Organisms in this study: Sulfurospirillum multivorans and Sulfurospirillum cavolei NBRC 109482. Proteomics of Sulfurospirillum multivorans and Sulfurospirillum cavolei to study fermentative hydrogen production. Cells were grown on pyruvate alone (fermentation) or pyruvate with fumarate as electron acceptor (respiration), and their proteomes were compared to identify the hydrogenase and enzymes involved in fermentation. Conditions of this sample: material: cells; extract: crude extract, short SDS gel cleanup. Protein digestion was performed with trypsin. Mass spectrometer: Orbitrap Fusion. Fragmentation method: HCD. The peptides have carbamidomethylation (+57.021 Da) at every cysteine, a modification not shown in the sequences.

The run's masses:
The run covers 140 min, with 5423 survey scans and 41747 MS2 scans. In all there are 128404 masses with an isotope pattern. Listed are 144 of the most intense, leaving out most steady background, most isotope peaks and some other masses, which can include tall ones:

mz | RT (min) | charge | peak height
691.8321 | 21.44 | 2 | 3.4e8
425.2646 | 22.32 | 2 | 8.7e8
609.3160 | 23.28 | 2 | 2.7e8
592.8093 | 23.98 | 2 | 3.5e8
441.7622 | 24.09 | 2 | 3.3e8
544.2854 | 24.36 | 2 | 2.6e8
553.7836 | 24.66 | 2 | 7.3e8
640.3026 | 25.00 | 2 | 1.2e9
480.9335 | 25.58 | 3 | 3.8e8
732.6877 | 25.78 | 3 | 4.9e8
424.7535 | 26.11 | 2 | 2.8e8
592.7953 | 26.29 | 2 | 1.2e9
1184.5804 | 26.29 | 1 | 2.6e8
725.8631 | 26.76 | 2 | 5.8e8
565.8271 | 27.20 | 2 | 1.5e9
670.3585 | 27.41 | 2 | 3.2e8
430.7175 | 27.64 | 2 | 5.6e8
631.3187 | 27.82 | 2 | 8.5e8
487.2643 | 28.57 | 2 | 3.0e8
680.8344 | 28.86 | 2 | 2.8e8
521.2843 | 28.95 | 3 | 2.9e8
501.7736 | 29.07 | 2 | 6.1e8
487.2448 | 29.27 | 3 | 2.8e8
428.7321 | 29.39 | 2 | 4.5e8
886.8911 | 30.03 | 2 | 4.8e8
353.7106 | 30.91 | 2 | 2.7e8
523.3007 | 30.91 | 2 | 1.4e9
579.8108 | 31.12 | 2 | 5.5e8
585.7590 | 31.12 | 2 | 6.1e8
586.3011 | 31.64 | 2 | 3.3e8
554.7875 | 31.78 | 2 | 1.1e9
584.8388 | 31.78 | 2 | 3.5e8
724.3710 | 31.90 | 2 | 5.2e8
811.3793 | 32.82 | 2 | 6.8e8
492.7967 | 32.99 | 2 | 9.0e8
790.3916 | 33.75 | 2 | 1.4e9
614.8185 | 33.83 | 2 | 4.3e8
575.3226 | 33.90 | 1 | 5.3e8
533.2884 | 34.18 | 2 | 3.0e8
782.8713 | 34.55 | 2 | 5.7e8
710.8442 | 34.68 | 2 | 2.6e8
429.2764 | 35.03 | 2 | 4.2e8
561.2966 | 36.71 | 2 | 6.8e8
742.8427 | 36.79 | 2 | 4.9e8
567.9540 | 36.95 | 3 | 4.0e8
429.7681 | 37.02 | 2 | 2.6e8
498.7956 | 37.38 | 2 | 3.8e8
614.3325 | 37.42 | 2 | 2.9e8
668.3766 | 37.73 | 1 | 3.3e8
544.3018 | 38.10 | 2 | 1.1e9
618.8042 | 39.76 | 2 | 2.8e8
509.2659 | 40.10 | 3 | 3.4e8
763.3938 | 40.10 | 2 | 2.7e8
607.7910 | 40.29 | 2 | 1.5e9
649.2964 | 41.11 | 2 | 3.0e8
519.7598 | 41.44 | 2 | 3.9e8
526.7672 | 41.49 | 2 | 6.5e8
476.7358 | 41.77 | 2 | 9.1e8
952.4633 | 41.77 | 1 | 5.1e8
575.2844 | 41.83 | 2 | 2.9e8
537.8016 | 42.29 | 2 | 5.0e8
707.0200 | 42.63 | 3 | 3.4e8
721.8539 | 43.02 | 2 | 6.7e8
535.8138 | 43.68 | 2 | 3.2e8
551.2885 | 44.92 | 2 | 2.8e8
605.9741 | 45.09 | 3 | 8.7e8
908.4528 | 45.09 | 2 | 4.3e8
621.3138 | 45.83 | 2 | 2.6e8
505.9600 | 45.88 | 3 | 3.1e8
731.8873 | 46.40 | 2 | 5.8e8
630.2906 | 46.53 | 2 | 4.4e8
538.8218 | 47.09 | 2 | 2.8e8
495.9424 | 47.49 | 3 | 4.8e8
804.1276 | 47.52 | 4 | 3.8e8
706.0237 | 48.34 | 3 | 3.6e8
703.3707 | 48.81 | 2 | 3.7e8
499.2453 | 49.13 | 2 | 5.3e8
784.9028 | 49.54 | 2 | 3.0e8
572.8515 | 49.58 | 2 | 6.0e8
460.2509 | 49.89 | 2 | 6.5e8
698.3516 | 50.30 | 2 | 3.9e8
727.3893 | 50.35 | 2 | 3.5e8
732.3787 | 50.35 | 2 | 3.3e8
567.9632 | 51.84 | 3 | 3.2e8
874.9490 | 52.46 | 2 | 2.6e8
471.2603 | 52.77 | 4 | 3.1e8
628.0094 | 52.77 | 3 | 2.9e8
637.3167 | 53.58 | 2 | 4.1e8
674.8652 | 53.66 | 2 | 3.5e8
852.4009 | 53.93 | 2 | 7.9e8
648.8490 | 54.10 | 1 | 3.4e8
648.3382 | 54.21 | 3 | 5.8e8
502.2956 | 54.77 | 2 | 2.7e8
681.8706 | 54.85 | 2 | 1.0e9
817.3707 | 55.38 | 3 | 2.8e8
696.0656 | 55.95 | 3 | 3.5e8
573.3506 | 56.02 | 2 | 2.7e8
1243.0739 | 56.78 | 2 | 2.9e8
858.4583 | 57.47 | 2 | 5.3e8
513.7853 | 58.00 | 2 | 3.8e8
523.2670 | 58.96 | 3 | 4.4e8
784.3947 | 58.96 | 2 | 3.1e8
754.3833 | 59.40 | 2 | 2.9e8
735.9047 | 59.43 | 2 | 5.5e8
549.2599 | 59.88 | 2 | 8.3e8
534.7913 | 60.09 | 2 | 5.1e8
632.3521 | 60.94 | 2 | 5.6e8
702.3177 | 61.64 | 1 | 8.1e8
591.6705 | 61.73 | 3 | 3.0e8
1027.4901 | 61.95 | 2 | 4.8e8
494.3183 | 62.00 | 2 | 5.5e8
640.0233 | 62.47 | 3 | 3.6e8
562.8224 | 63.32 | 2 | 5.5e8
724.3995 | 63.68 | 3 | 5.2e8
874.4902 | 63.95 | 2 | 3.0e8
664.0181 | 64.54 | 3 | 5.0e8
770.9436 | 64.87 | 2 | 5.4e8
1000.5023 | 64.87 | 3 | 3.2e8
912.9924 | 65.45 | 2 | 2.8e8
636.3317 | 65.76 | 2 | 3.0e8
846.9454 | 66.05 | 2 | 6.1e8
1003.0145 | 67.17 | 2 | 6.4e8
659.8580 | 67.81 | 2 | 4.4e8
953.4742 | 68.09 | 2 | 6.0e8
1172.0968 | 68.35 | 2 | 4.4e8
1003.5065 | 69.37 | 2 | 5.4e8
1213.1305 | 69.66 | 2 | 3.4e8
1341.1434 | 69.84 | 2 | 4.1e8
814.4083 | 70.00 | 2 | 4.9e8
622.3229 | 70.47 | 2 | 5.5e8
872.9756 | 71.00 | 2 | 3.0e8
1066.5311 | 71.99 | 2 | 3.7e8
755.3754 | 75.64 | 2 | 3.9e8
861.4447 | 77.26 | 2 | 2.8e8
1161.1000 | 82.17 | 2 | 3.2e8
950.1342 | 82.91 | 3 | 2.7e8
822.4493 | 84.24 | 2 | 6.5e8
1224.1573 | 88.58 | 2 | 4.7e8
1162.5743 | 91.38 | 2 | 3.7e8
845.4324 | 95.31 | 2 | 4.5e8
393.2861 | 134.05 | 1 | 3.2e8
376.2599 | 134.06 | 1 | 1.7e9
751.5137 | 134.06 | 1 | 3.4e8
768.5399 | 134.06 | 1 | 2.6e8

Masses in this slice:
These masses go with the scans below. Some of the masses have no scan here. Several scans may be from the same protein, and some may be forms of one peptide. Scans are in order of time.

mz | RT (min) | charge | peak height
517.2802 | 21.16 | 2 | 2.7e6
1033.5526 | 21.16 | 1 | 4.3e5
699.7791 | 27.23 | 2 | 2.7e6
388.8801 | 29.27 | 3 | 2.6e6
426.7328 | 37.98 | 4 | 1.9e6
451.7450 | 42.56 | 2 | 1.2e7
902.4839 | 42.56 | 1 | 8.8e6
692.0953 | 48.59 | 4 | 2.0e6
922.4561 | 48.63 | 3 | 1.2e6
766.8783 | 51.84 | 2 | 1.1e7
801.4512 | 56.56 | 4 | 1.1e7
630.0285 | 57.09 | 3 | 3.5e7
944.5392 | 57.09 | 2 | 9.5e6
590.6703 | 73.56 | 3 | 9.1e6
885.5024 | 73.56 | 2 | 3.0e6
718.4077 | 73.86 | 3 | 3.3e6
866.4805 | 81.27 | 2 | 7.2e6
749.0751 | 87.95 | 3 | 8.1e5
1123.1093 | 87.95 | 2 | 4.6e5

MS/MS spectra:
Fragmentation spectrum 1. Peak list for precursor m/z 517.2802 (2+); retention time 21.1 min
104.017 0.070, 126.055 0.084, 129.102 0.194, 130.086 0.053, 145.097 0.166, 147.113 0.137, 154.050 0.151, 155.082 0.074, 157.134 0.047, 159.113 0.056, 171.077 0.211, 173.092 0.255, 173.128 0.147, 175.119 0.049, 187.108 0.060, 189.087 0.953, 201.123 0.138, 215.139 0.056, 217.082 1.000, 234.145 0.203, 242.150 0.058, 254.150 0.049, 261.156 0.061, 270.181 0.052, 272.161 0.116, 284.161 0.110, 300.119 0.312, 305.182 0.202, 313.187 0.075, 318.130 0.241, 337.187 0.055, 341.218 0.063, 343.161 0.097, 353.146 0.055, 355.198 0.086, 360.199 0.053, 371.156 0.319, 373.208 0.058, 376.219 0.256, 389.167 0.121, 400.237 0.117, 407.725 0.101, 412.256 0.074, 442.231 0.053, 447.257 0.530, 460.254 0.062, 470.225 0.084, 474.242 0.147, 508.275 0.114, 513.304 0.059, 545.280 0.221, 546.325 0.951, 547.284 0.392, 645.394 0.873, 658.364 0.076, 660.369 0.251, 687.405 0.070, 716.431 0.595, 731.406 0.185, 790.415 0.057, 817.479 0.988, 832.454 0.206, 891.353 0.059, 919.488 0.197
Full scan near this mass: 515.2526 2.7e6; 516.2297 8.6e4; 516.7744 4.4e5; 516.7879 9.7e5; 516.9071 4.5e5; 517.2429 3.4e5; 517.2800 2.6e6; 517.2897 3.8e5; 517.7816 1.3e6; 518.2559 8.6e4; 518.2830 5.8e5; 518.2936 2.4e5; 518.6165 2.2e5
Sequence: SETAVVAAASK
Estimated confidence: firm
Source protein: Ribosomal RNA small subunit methyltransferase E (rsmE, A0AA86DYL0)
Matched peaks:
217.08  b2
817.48  y9
189.09  a2
546.33  y6
645.39  y7
716.43  y8
447.26  y5
371.16  b4-H2O
300.12  b3-H2O
376.22  y4
173.09  TA internal
318.13  b3
234.15  y2
305.18  y3
129.10  y1-H2O
145.10  TA-CO internal
147.11  y1
389.17  b4
400.24  y9-H2O^2+
272.16  TAV internal
508.28  precursor-H2O^2+
470.23  b5-H2O
313.19  VAAA internal
155.08  TA-H2O internal
341.22  AVVA internal
242.15  VAA internal
130.09  y1-NH3
270.18  AVV internal
254.15  TAV-H2O internal
Probable second peptide in the scan: ISTAISAQNK/2 at m/z 516.79, with b2 201.12, y2 261.16, b4 373.21, y4 460.25, y5 547.28, y6 660.37, y7 731.41, y8 832.45, y9 919.49

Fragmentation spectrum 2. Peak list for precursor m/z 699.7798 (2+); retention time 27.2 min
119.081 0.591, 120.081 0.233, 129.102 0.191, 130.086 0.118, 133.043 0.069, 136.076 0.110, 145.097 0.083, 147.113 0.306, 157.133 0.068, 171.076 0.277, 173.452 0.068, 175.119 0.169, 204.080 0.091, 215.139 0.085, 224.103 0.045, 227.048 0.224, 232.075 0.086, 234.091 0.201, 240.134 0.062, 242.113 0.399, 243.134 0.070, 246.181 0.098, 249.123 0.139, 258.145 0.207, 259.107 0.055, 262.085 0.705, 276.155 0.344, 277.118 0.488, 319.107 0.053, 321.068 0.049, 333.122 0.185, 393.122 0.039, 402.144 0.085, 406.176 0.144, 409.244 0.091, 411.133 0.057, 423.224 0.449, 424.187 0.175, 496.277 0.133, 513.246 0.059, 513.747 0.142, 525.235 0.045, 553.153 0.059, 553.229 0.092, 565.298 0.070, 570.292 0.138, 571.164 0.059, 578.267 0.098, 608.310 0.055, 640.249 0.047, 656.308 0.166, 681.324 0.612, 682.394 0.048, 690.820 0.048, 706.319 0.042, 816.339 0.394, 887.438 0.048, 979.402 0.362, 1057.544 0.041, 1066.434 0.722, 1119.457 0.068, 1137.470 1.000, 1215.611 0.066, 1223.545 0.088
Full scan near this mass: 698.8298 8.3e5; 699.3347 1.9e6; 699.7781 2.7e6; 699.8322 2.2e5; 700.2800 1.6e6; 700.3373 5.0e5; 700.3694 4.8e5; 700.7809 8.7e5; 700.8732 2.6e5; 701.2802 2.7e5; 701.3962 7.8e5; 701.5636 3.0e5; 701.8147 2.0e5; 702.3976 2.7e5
Sequence: TCASYCCSYVK
Estimated confidence: firm
Source protein: Pyrimidine/purine nucleoside phosphorylase (ppnP, A0AA86AM80)
Matched peaks:
1137.47  y9
1066.43  y8
262.09  b2
816.34  y6
979.40  y7
147.11  y1
234.09  a2
129.10  y1-H2O
333.12  b3
656.31  y5
496.28  y4
130.09  y1-NH3
136.08  Imm-Y
246.18  y2
204.08  CA-CO internal
409.24  y3
232.08  CA internal
402.14  b4-H2O
133.04  Imm-C(cam)
1119.46  y9-H2O
571.16  SYCC internal
411.13  SYC internal
319.11  CAS internal
321.07  CC internal
640.25  y10-H2O^2+
393.12  SYC-H2O internal

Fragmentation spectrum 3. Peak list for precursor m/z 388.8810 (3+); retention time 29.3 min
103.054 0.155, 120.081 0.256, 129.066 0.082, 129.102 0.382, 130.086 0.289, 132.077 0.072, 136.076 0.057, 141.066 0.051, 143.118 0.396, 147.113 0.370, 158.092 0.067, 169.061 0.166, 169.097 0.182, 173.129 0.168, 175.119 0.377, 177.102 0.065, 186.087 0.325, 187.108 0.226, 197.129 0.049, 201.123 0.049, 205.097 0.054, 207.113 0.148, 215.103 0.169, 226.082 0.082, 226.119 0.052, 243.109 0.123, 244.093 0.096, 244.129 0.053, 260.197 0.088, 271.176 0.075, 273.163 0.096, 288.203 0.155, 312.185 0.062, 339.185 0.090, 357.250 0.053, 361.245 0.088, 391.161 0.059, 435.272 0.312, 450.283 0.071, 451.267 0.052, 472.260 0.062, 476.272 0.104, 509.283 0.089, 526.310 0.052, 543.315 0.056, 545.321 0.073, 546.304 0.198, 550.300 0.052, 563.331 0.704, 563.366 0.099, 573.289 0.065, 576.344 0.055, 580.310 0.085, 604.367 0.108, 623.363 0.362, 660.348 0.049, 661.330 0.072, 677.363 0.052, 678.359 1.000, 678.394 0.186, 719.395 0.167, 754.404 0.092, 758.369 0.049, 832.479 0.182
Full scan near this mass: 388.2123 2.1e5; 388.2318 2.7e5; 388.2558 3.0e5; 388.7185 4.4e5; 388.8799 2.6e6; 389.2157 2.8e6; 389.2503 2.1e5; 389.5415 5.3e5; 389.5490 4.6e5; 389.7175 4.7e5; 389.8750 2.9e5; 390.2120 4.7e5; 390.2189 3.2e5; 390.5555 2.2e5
Sequence: FGQLDKDTIK
Estimated confidence: firm
Source protein: RloB domain-containing protein (SMUL_0966, A0AA86DXN3)
Matched peaks:
129.10  y1-H2O
147.11  y1
130.09  y1-NH3
120.08  Imm-F
832.48  y7
719.40  y6
604.37  y5
476.27  y4
509.28  y9^2+
361.25  y3
260.20  y2
177.10  a2
472.26  y8-NH3^2+
205.10  b2

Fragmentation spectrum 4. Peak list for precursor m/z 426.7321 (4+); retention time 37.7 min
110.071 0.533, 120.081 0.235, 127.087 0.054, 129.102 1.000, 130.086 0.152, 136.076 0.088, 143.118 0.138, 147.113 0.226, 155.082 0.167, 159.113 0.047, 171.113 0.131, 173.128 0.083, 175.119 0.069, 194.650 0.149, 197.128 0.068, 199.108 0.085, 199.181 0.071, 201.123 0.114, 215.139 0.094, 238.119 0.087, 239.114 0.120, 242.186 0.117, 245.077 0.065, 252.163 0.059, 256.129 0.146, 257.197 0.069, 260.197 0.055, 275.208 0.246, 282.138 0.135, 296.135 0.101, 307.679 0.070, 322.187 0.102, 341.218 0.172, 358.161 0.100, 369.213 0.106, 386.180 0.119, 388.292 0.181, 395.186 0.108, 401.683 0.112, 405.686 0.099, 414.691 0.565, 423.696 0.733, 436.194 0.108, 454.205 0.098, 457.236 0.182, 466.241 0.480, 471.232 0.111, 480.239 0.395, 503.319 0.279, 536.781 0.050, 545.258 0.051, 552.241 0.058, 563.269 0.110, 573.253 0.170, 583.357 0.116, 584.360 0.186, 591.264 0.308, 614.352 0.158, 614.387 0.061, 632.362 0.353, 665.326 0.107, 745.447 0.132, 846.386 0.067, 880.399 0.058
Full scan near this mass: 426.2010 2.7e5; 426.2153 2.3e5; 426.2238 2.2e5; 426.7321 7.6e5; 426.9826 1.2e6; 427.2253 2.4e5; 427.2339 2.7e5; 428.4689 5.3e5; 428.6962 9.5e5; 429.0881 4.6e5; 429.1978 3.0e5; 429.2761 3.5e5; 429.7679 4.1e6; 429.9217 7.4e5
Sequence: HTNTHPTGILEDLKK
Estimated confidence: firm
Source protein: RloB domain-containing protein (SMUL_0966, A0AA86DXN3)
Matched peaks:
129.10  y1-H2O
423.70  b8^2+
414.69  b8-H2O^2+
110.07  Imm-H
480.24  b9^2+
632.36  y5
591.26  b5
503.32  y4
275.21  y2
147.11  y1
388.29  y3
573.25  b5-H2O
614.35  y5-H2O
130.09  y1-NH3
194.65  y3^2+
256.13  PTG internal
143.12  GI-CO internal
745.45  y6
171.11  GI internal
239.11  b2
386.18  b7-H2O^2+
242.19  LK internal
471.23  b9-H2O^2+
563.27  a5
395.19  b7^2+
436.19  b4-H2O
369.21  PTGI internal
296.14  b5^2+
358.16  LED internal
454.21  b4
238.12  PTG-H2O internal
199.11  PT internal
307.68  y5-H2O^2+
257.20  y2-H2O
846.39  b8
245.08  ED internal
252.16  y4^2+
536.78  b10^2+

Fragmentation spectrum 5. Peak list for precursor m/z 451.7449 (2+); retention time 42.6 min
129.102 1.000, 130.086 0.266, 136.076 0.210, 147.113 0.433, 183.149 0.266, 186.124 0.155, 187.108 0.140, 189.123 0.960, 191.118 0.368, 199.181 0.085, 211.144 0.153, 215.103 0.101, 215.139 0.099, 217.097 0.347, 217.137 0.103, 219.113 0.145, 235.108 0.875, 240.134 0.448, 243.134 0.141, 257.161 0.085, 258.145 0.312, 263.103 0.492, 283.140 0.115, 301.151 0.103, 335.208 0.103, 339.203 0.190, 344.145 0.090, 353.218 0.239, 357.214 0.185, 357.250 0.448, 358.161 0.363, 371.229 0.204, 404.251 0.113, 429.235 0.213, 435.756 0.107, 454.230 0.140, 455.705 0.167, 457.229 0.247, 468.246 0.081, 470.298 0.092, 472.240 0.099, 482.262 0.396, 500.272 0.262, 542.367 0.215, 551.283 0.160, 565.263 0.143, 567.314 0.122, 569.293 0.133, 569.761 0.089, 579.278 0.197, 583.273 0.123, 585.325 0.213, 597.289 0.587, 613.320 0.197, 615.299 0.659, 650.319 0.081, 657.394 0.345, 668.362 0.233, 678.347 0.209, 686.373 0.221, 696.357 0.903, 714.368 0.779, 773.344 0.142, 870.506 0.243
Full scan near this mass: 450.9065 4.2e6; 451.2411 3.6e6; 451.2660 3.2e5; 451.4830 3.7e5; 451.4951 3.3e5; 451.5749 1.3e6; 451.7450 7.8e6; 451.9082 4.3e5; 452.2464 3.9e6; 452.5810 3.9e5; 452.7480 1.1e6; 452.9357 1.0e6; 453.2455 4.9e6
Sequence: EKLEDVLG
Estimated confidence: firm
Source protein: Chemotaxis regulator CheY (SMUL_2460, A0AA86E0A4)
Matched peaks:
189.12  y2
696.36  b6-H2O
714.37  b6
615.30  b5
597.29  b5-H2O
240.13  b2-H2O
482.26  b4-H2O
358.16  LED internal
258.15  b2
500.27  b4
457.23  LEDV internal
353.22  b3-H2O
686.37  a6
371.23  b3
344.15  EDV internal
Probable second peptide in the scan: FDFAGGVDGKPIK/3 at m/z 450.91, with y1 147.11, b2 263.10, y3 357.25, y5 542.37, y6 657.39, y9 870.51

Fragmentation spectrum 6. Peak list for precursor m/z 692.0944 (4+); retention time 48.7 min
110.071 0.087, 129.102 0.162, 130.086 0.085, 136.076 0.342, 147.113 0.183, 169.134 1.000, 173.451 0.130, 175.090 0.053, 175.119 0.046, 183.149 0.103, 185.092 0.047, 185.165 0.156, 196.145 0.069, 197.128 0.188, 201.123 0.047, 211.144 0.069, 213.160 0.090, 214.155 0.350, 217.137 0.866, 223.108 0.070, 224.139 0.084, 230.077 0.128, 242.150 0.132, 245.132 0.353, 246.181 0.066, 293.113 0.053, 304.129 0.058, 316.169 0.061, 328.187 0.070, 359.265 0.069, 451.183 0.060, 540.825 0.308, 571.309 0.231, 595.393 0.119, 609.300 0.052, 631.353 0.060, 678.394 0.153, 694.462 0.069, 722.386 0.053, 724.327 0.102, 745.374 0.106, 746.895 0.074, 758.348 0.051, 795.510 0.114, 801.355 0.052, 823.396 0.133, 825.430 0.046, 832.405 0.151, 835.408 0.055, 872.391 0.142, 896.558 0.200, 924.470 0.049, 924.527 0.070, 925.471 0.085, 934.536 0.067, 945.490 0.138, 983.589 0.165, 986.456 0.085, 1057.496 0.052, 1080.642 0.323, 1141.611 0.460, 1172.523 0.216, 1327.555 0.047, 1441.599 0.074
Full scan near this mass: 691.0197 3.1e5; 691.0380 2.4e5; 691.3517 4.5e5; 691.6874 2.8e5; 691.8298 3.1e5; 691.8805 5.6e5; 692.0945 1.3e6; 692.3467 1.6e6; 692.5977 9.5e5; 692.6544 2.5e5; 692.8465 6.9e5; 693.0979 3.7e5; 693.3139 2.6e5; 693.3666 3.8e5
Sequence: LMASYEVAHNPENDNPSTTVHVLVK
Estimated confidence: firm
Source protein: RloB domain-containing protein (SMUL_0966, A0AA86DXN3)
Matched peaks:
217.14  a2
245.13  b2
136.08  Imm-Y
1080.64  y10
540.83  y10^2+
896.56  y8
147.11  y1
983.59  y9
129.10  y1-H2O
595.39  y5
795.51  y7
110.07  Imm-H
130.09  y1-NH3
359.27  y3
694.46  y6
246.18  y2
316.17  b3
451.18  ASYE internal
825.43  y15^2+

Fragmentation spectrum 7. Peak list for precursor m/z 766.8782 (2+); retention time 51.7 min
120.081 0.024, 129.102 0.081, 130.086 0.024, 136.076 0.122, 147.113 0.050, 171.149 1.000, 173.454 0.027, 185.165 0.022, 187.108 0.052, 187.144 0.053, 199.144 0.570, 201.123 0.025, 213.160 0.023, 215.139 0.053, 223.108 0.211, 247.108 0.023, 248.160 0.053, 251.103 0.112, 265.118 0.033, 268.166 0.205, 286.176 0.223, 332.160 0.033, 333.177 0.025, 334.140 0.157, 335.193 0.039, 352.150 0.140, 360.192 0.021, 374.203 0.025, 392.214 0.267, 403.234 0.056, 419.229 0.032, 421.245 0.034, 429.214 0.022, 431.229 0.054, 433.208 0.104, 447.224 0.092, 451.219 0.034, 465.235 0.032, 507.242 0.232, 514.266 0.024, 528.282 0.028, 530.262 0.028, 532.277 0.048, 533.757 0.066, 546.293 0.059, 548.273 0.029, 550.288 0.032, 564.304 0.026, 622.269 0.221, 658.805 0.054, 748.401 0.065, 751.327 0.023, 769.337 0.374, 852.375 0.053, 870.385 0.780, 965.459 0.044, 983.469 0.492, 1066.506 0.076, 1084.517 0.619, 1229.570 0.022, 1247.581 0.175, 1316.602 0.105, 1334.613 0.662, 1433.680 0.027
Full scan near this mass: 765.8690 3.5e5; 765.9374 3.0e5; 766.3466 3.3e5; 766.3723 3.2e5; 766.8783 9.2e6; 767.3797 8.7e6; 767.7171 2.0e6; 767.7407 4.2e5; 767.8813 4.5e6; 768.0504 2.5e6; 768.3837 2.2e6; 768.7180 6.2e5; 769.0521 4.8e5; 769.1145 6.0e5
Sequence: VVSYTLTFDDGSTK
Estimated confidence: firm
Source protein: Pyrimidine/purine nucleoside phosphorylase (ppnP, A0AA86AM80)
Matched peaks:
171.15  a2
870.39  y8
1334.61  y12
1084.52  y10
199.14  b2
983.47  y9
769.34  y7
392.21  y4
507.24  y5
286.18  b3
622.27  y6
223.11  SY-CO internal
268.17  b3-H2O
1247.58  y11
334.14  SYT-H2O internal
352.15  SYT internal
136.08  Imm-Y
251.10  SY internal
1316.60  y12-H2O
129.10  y1-H2O
1066.51  y10-H2O
533.76  y10-H2O^2+
431.23  b4-H2O
658.81  y12-H2O^2+
248.16  y2
852.38  y8-H2O
215.14  TL internal
187.14  TL-CO internal
187.11  VS internal
147.11  y1
532.28  b5-H2O
965.46  y9-H2O
335.19  y3
451.22  VSYT internal
265.12  YT internal
550.29  b5
465.24  SYTL internal
1433.68  y13
374.20  y4-H2O
120.08  Imm-F
130.09  y1-NH3
247.11  YT-H2O internal
751.33  y7-H2O
1229.57  y11-H2O

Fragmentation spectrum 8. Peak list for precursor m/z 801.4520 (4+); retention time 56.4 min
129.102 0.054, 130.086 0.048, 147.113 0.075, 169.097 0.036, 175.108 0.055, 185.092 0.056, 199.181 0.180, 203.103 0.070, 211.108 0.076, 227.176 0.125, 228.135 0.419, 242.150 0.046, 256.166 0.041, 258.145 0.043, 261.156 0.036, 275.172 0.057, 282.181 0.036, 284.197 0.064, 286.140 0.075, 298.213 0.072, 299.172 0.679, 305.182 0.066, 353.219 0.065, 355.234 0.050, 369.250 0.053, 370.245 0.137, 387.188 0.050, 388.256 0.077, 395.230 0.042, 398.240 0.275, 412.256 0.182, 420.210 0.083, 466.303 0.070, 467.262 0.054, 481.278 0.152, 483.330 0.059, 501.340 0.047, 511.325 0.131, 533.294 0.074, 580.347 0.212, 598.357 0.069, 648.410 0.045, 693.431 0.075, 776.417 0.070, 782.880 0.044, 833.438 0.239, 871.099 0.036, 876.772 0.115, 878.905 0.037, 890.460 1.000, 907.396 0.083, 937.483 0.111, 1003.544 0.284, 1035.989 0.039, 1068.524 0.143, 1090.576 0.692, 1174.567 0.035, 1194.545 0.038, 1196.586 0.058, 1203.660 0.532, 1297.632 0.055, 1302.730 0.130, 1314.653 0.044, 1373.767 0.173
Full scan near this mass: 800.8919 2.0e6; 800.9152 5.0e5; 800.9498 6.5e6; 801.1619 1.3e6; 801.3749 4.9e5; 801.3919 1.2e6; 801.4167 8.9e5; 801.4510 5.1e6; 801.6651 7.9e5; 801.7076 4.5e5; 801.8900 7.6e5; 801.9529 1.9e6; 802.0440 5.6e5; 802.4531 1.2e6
Sequence: unidentified
A peptide near this m/z would explain some peaks: VQAVLSIGGGSVLDSAK/2 at m/z 800.95, with y1 147.11, b2 228.14, b3 299.17, y3 305.18, b4 398.24, y4 420.21, b5 511.33, y5 533.29, b6 598.36, y8 776.42, y9 833.44, y10 890.46, y11 1003.54, y12 1090.58, y13 1203.66, y14 1302.73, y15 1373.77

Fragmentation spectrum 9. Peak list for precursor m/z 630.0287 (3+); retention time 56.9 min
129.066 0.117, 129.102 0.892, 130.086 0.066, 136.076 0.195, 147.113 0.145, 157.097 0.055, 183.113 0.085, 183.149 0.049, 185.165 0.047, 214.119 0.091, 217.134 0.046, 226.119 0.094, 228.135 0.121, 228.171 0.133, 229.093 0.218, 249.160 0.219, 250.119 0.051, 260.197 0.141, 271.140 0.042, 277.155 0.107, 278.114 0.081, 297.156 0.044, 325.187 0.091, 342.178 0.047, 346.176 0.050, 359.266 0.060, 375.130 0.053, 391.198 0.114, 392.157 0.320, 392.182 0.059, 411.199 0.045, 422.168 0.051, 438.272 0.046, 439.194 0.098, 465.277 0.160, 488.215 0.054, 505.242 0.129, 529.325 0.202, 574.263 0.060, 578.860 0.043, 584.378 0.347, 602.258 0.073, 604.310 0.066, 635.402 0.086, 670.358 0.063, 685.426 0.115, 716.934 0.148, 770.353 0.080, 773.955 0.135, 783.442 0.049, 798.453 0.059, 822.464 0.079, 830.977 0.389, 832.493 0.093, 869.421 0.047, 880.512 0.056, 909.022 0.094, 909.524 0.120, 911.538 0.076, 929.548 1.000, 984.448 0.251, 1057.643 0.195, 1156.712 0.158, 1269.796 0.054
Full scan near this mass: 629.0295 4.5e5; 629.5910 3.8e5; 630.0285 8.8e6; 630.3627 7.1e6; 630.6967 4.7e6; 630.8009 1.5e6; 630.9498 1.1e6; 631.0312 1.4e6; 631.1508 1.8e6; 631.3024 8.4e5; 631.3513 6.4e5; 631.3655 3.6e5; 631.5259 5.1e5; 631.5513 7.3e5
Sequence: AGVNNYIVKPFTPQVLK
Estimated confidence: firm
Source protein: Chemotaxis regulator CheY (SMUL_2460, A0AA86E0A4)
Matched peaks:
929.55  y8
129.10  y1-H2O
830.98  y14^2+
584.38  y5
392.16  NNY internal
229.09  NN internal
529.33  y9^2+
136.08  Imm-Y
1057.64  y9
465.28  y8^2+
1156.71  y10
716.93  y12^2+
147.11  y1
260.20  y2
773.96  y13^2+
228.17  VK internal
505.24  NNYI internal
228.14  b3
909.52  y16^2+ isotope
129.07  b2
685.43  y6
391.20  NYI internal
439.19  b5-NH3
909.02  y16^2+
226.12  PQ internal
832.49  y7
214.12  VN internal
325.19  PQV internal
635.40  y11^2+
278.11  NY internal
822.46  y14-NH3^2+
911.54  y8-H2O
602.26  b6-NH3
130.09  y1-NH3
670.36  PFTPQV internal
359.27  y3
880.51  y15^2+
157.10  GV internal
1269.80  y11
250.12  NY-CO internal
346.18  PFT internal
342.18  b4
438.27  PQVL internal
578.86  y10^2+
271.14  GVN internal
Probable second peptide in the scan: YIDVMDTTFR/2 at m/z 630.80, with b2 277.16, b3 392.18, y6 770.35, y7 869.42, y8 984.45

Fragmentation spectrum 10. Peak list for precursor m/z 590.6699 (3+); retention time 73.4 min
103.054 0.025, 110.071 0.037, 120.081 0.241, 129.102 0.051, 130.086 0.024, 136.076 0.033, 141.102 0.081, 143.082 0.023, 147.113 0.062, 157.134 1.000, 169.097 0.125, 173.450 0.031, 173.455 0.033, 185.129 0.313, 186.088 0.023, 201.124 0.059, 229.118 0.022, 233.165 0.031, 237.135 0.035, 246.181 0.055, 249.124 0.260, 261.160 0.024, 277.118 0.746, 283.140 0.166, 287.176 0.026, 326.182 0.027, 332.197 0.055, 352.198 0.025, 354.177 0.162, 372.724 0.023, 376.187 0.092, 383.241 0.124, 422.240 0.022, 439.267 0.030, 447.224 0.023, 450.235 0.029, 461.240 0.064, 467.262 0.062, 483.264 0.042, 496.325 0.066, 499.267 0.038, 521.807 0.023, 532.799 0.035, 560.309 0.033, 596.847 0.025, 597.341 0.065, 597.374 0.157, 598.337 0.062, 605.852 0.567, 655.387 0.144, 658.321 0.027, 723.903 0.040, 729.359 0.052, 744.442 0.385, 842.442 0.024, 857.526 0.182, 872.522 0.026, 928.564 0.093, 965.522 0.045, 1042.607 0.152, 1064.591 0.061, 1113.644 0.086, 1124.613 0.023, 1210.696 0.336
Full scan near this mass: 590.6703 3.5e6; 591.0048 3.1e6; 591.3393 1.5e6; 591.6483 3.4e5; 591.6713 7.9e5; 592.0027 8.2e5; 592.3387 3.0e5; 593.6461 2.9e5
Sequence: AIFEVPANALFTLHVK
Estimated confidence: firm
Source protein: Pyrimidine/purine nucleoside phosphorylase (ppnP, A0AA86AM80)
Matched peaks:
157.13  a2
277.12  FE internal
605.85  y11^2+
744.44  y6
1210.70  y11
185.13  b2
249.12  FT internal
120.08  Imm-F
857.53  y7
283.14  PAN internal
354.18  PANA internal
597.37  y5
1042.61  y9
655.39  y12^2+
169.10  PA internal
383.24  y3
928.56  y8
376.19  FEV internal
1113.64  y10
141.10  PA-CO internal
496.33  y4
597.34  y11-NH3^2+
461.24  b4
147.11  y1
467.26  PANAL internal
201.12  EV-CO internal
332.20  b3
246.18  y2
129.10  y1-H2O
499.27  FTLH internal
110.07  Imm-H
237.14  HV internal
560.31  b5
233.17  IF-CO internal
352.20  TLH internal
596.85  y11-H2O^2+
842.44  b8
261.16  IF internal
130.09  y1-NH3
521.81  y9^2+
186.09  AN internal
372.72  y6^2+
229.12  EV internal

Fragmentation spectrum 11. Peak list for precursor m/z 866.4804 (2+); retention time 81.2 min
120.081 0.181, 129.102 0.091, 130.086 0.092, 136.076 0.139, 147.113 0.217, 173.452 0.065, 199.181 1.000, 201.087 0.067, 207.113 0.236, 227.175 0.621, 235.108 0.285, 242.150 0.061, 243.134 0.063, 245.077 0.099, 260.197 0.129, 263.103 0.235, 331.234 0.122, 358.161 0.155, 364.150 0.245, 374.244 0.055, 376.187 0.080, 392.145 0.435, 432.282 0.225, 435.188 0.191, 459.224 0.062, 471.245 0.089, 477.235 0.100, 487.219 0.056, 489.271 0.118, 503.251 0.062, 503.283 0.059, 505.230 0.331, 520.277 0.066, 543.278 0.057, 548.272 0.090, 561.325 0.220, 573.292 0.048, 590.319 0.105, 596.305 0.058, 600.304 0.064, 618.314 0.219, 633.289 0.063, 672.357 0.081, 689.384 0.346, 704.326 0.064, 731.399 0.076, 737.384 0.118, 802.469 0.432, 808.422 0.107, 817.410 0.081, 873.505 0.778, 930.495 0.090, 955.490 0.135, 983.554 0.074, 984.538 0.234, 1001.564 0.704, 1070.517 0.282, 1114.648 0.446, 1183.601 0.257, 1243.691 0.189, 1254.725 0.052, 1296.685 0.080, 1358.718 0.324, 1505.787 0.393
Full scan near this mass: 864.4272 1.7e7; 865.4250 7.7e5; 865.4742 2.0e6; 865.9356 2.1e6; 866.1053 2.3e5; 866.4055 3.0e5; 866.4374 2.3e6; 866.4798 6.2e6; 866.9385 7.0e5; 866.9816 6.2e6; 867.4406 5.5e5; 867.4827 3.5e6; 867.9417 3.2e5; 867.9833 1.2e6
Sequence: LIFDELQALQETAIK
Estimated confidence: firm
Source protein: RloB domain-containing protein (SMUL_0966, A0AA86DXN3)
Matched peaks:
199.18  a2
873.51  y8
1001.56  y9
227.18  b2
1114.65  y10
392.15  FDE internal
802.47  y7
1505.79  y13
689.38  y6
505.23  IFDE internal
1358.72  y12
235.11  FD-CO internal
263.10  FD internal
984.54  y9-NH3
432.28  y4
561.33  y5
618.31  b5
147.11  y1
1243.69  y11
120.08  Imm-F
358.16  DEL internal
260.20  y2
331.23  y3
489.27  b4
590.32  a5
245.08  DE internal
130.09  y1-NH3
129.10  y1-H2O
930.50  b8
672.36  y6-NH3
376.19  IFD internal
731.40  b6
983.55  y9-H2O
600.30  b5-H2O
243.13  EL internal
242.15  LQ internal
374.24  b3

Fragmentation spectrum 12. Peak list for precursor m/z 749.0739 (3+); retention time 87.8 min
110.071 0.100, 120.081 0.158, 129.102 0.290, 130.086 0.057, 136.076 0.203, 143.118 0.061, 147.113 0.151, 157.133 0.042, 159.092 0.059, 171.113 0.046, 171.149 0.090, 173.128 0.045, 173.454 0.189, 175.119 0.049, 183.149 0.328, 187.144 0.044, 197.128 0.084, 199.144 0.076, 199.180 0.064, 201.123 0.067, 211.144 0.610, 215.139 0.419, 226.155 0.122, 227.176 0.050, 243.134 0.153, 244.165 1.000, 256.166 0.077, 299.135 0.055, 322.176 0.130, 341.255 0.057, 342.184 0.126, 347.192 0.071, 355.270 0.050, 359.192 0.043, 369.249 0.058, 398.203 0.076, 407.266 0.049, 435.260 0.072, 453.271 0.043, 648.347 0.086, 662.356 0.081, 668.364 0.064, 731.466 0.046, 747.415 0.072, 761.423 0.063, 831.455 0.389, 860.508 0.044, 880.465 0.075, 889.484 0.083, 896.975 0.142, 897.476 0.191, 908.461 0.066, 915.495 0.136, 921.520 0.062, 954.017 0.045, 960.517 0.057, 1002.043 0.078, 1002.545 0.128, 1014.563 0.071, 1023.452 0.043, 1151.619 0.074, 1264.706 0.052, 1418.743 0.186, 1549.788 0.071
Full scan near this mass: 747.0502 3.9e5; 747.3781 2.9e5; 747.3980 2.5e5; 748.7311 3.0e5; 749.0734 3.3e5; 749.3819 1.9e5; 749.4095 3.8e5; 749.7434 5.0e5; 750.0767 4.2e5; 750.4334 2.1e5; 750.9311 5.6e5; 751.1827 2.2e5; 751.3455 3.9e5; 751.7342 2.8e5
Sequence: ELPLMPSNVLHVGWSIIDPK
Estimated confidence: firm
Source protein: Ribosomal RNA small subunit methyltransferase E (rsmE, A0AA86DYL0)
Matched peaks:
244.17  y2
211.14  LP internal
215.14  a2
831.46  y15^2+
183.15  LP-CO internal
129.10  y1-H2O
897.48  y8-H2O
243.13  b2
147.11  y1
896.98  y16^2+
915.50  y8
322.18  b3-H2O
1002.55  y18^2+ isotope
342.18  PLM internal
226.16  y2-H2O
110.07  Imm-H
648.35  PSNVLH internal
1002.04  y18^2+
398.20  PSNV internal
1151.62  y10
435.26  b4-H2O
1014.56  y9
201.12  SI internal
668.36  y18^3+
199.18  II-CO internal
159.09  Imm-W
130.09  y1-NH3
299.14  PSN internal
1264.71  y11
227.18  II internal
173.13  SI-CO internal
453.27  b4
359.19  y3

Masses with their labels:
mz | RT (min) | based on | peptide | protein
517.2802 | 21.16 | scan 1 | SETAVVAAASK | rsmE
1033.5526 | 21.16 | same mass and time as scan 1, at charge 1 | SETAVVAAASK | rsmE
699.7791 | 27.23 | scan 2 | TCASYCCSYVK | ppnP
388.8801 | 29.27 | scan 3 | FGQLDKDTIK | RloB domain-containing protein (A0AA86DXN3)
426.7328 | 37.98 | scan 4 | HTNTHPTGILEDLKK | RloB domain-containing protein (A0AA86DXN3)
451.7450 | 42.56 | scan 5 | EKLEDVLG | Chemotaxis regulator CheY (A0AA86E0A4)
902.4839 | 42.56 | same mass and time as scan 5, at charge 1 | EKLEDVLG | Chemotaxis regulator CheY (A0AA86E0A4)
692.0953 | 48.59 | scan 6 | LMASYEVAHNPENDNPSTTVHVLVK | RloB domain-containing protein (A0AA86DXN3)
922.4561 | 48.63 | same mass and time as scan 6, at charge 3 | LMASYEVAHNPENDNPSTTVHVLVK | RloB domain-containing protein (A0AA86DXN3)
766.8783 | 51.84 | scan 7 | VVSYTLTFDDGSTK | ppnP
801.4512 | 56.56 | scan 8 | unlabelled | -
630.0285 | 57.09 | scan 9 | AGVNNYIVKPFTPQVLK | Chemotaxis regulator CheY (A0AA86E0A4)
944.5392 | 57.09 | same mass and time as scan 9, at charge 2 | AGVNNYIVKPFTPQVLK | Chemotaxis regulator CheY (A0AA86E0A4)
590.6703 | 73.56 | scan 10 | AIFEVPANALFTLHVK | ppnP
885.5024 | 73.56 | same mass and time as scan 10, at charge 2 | AIFEVPANALFTLHVK | ppnP
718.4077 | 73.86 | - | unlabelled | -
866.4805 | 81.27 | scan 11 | LIFDELQALQETAIK | RloB domain-containing protein (A0AA86DXN3)
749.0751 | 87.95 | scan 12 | ELPLMPSNVLHVGWSIIDPK | rsmE
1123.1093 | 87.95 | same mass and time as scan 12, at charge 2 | ELPLMPSNVLHVGWSIIDPK | rsmE

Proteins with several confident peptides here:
- Scans 1 and 12: 2 peptides of Ribosomal RNA small subunit methyltransferase E (rsmE, A0AA86DYL0). These scans cover residues 68-87 and 209-219 of its 222 residues.
- Scans 2, 7 and 10: 3 peptides of Pyrimidine/purine nucleoside phosphorylase (ppnP, A0AA86AM80). These scans cover residues 20-33 and 77-103 of its 103 residues.
- Scans 3, 4, 6 and 11: 4 peptides of RloB domain-containing protein (SMUL_0966, A0AA86DXN3). These scans cover residues 71-85, 179-188, 195-209 and 214-238 of its 246 residues.
- Scans 5 and 9: 2 peptides of Chemotaxis regulator CheY (SMUL_2460, A0AA86E0A4). These scans cover residues 97-121 of its 121 residues.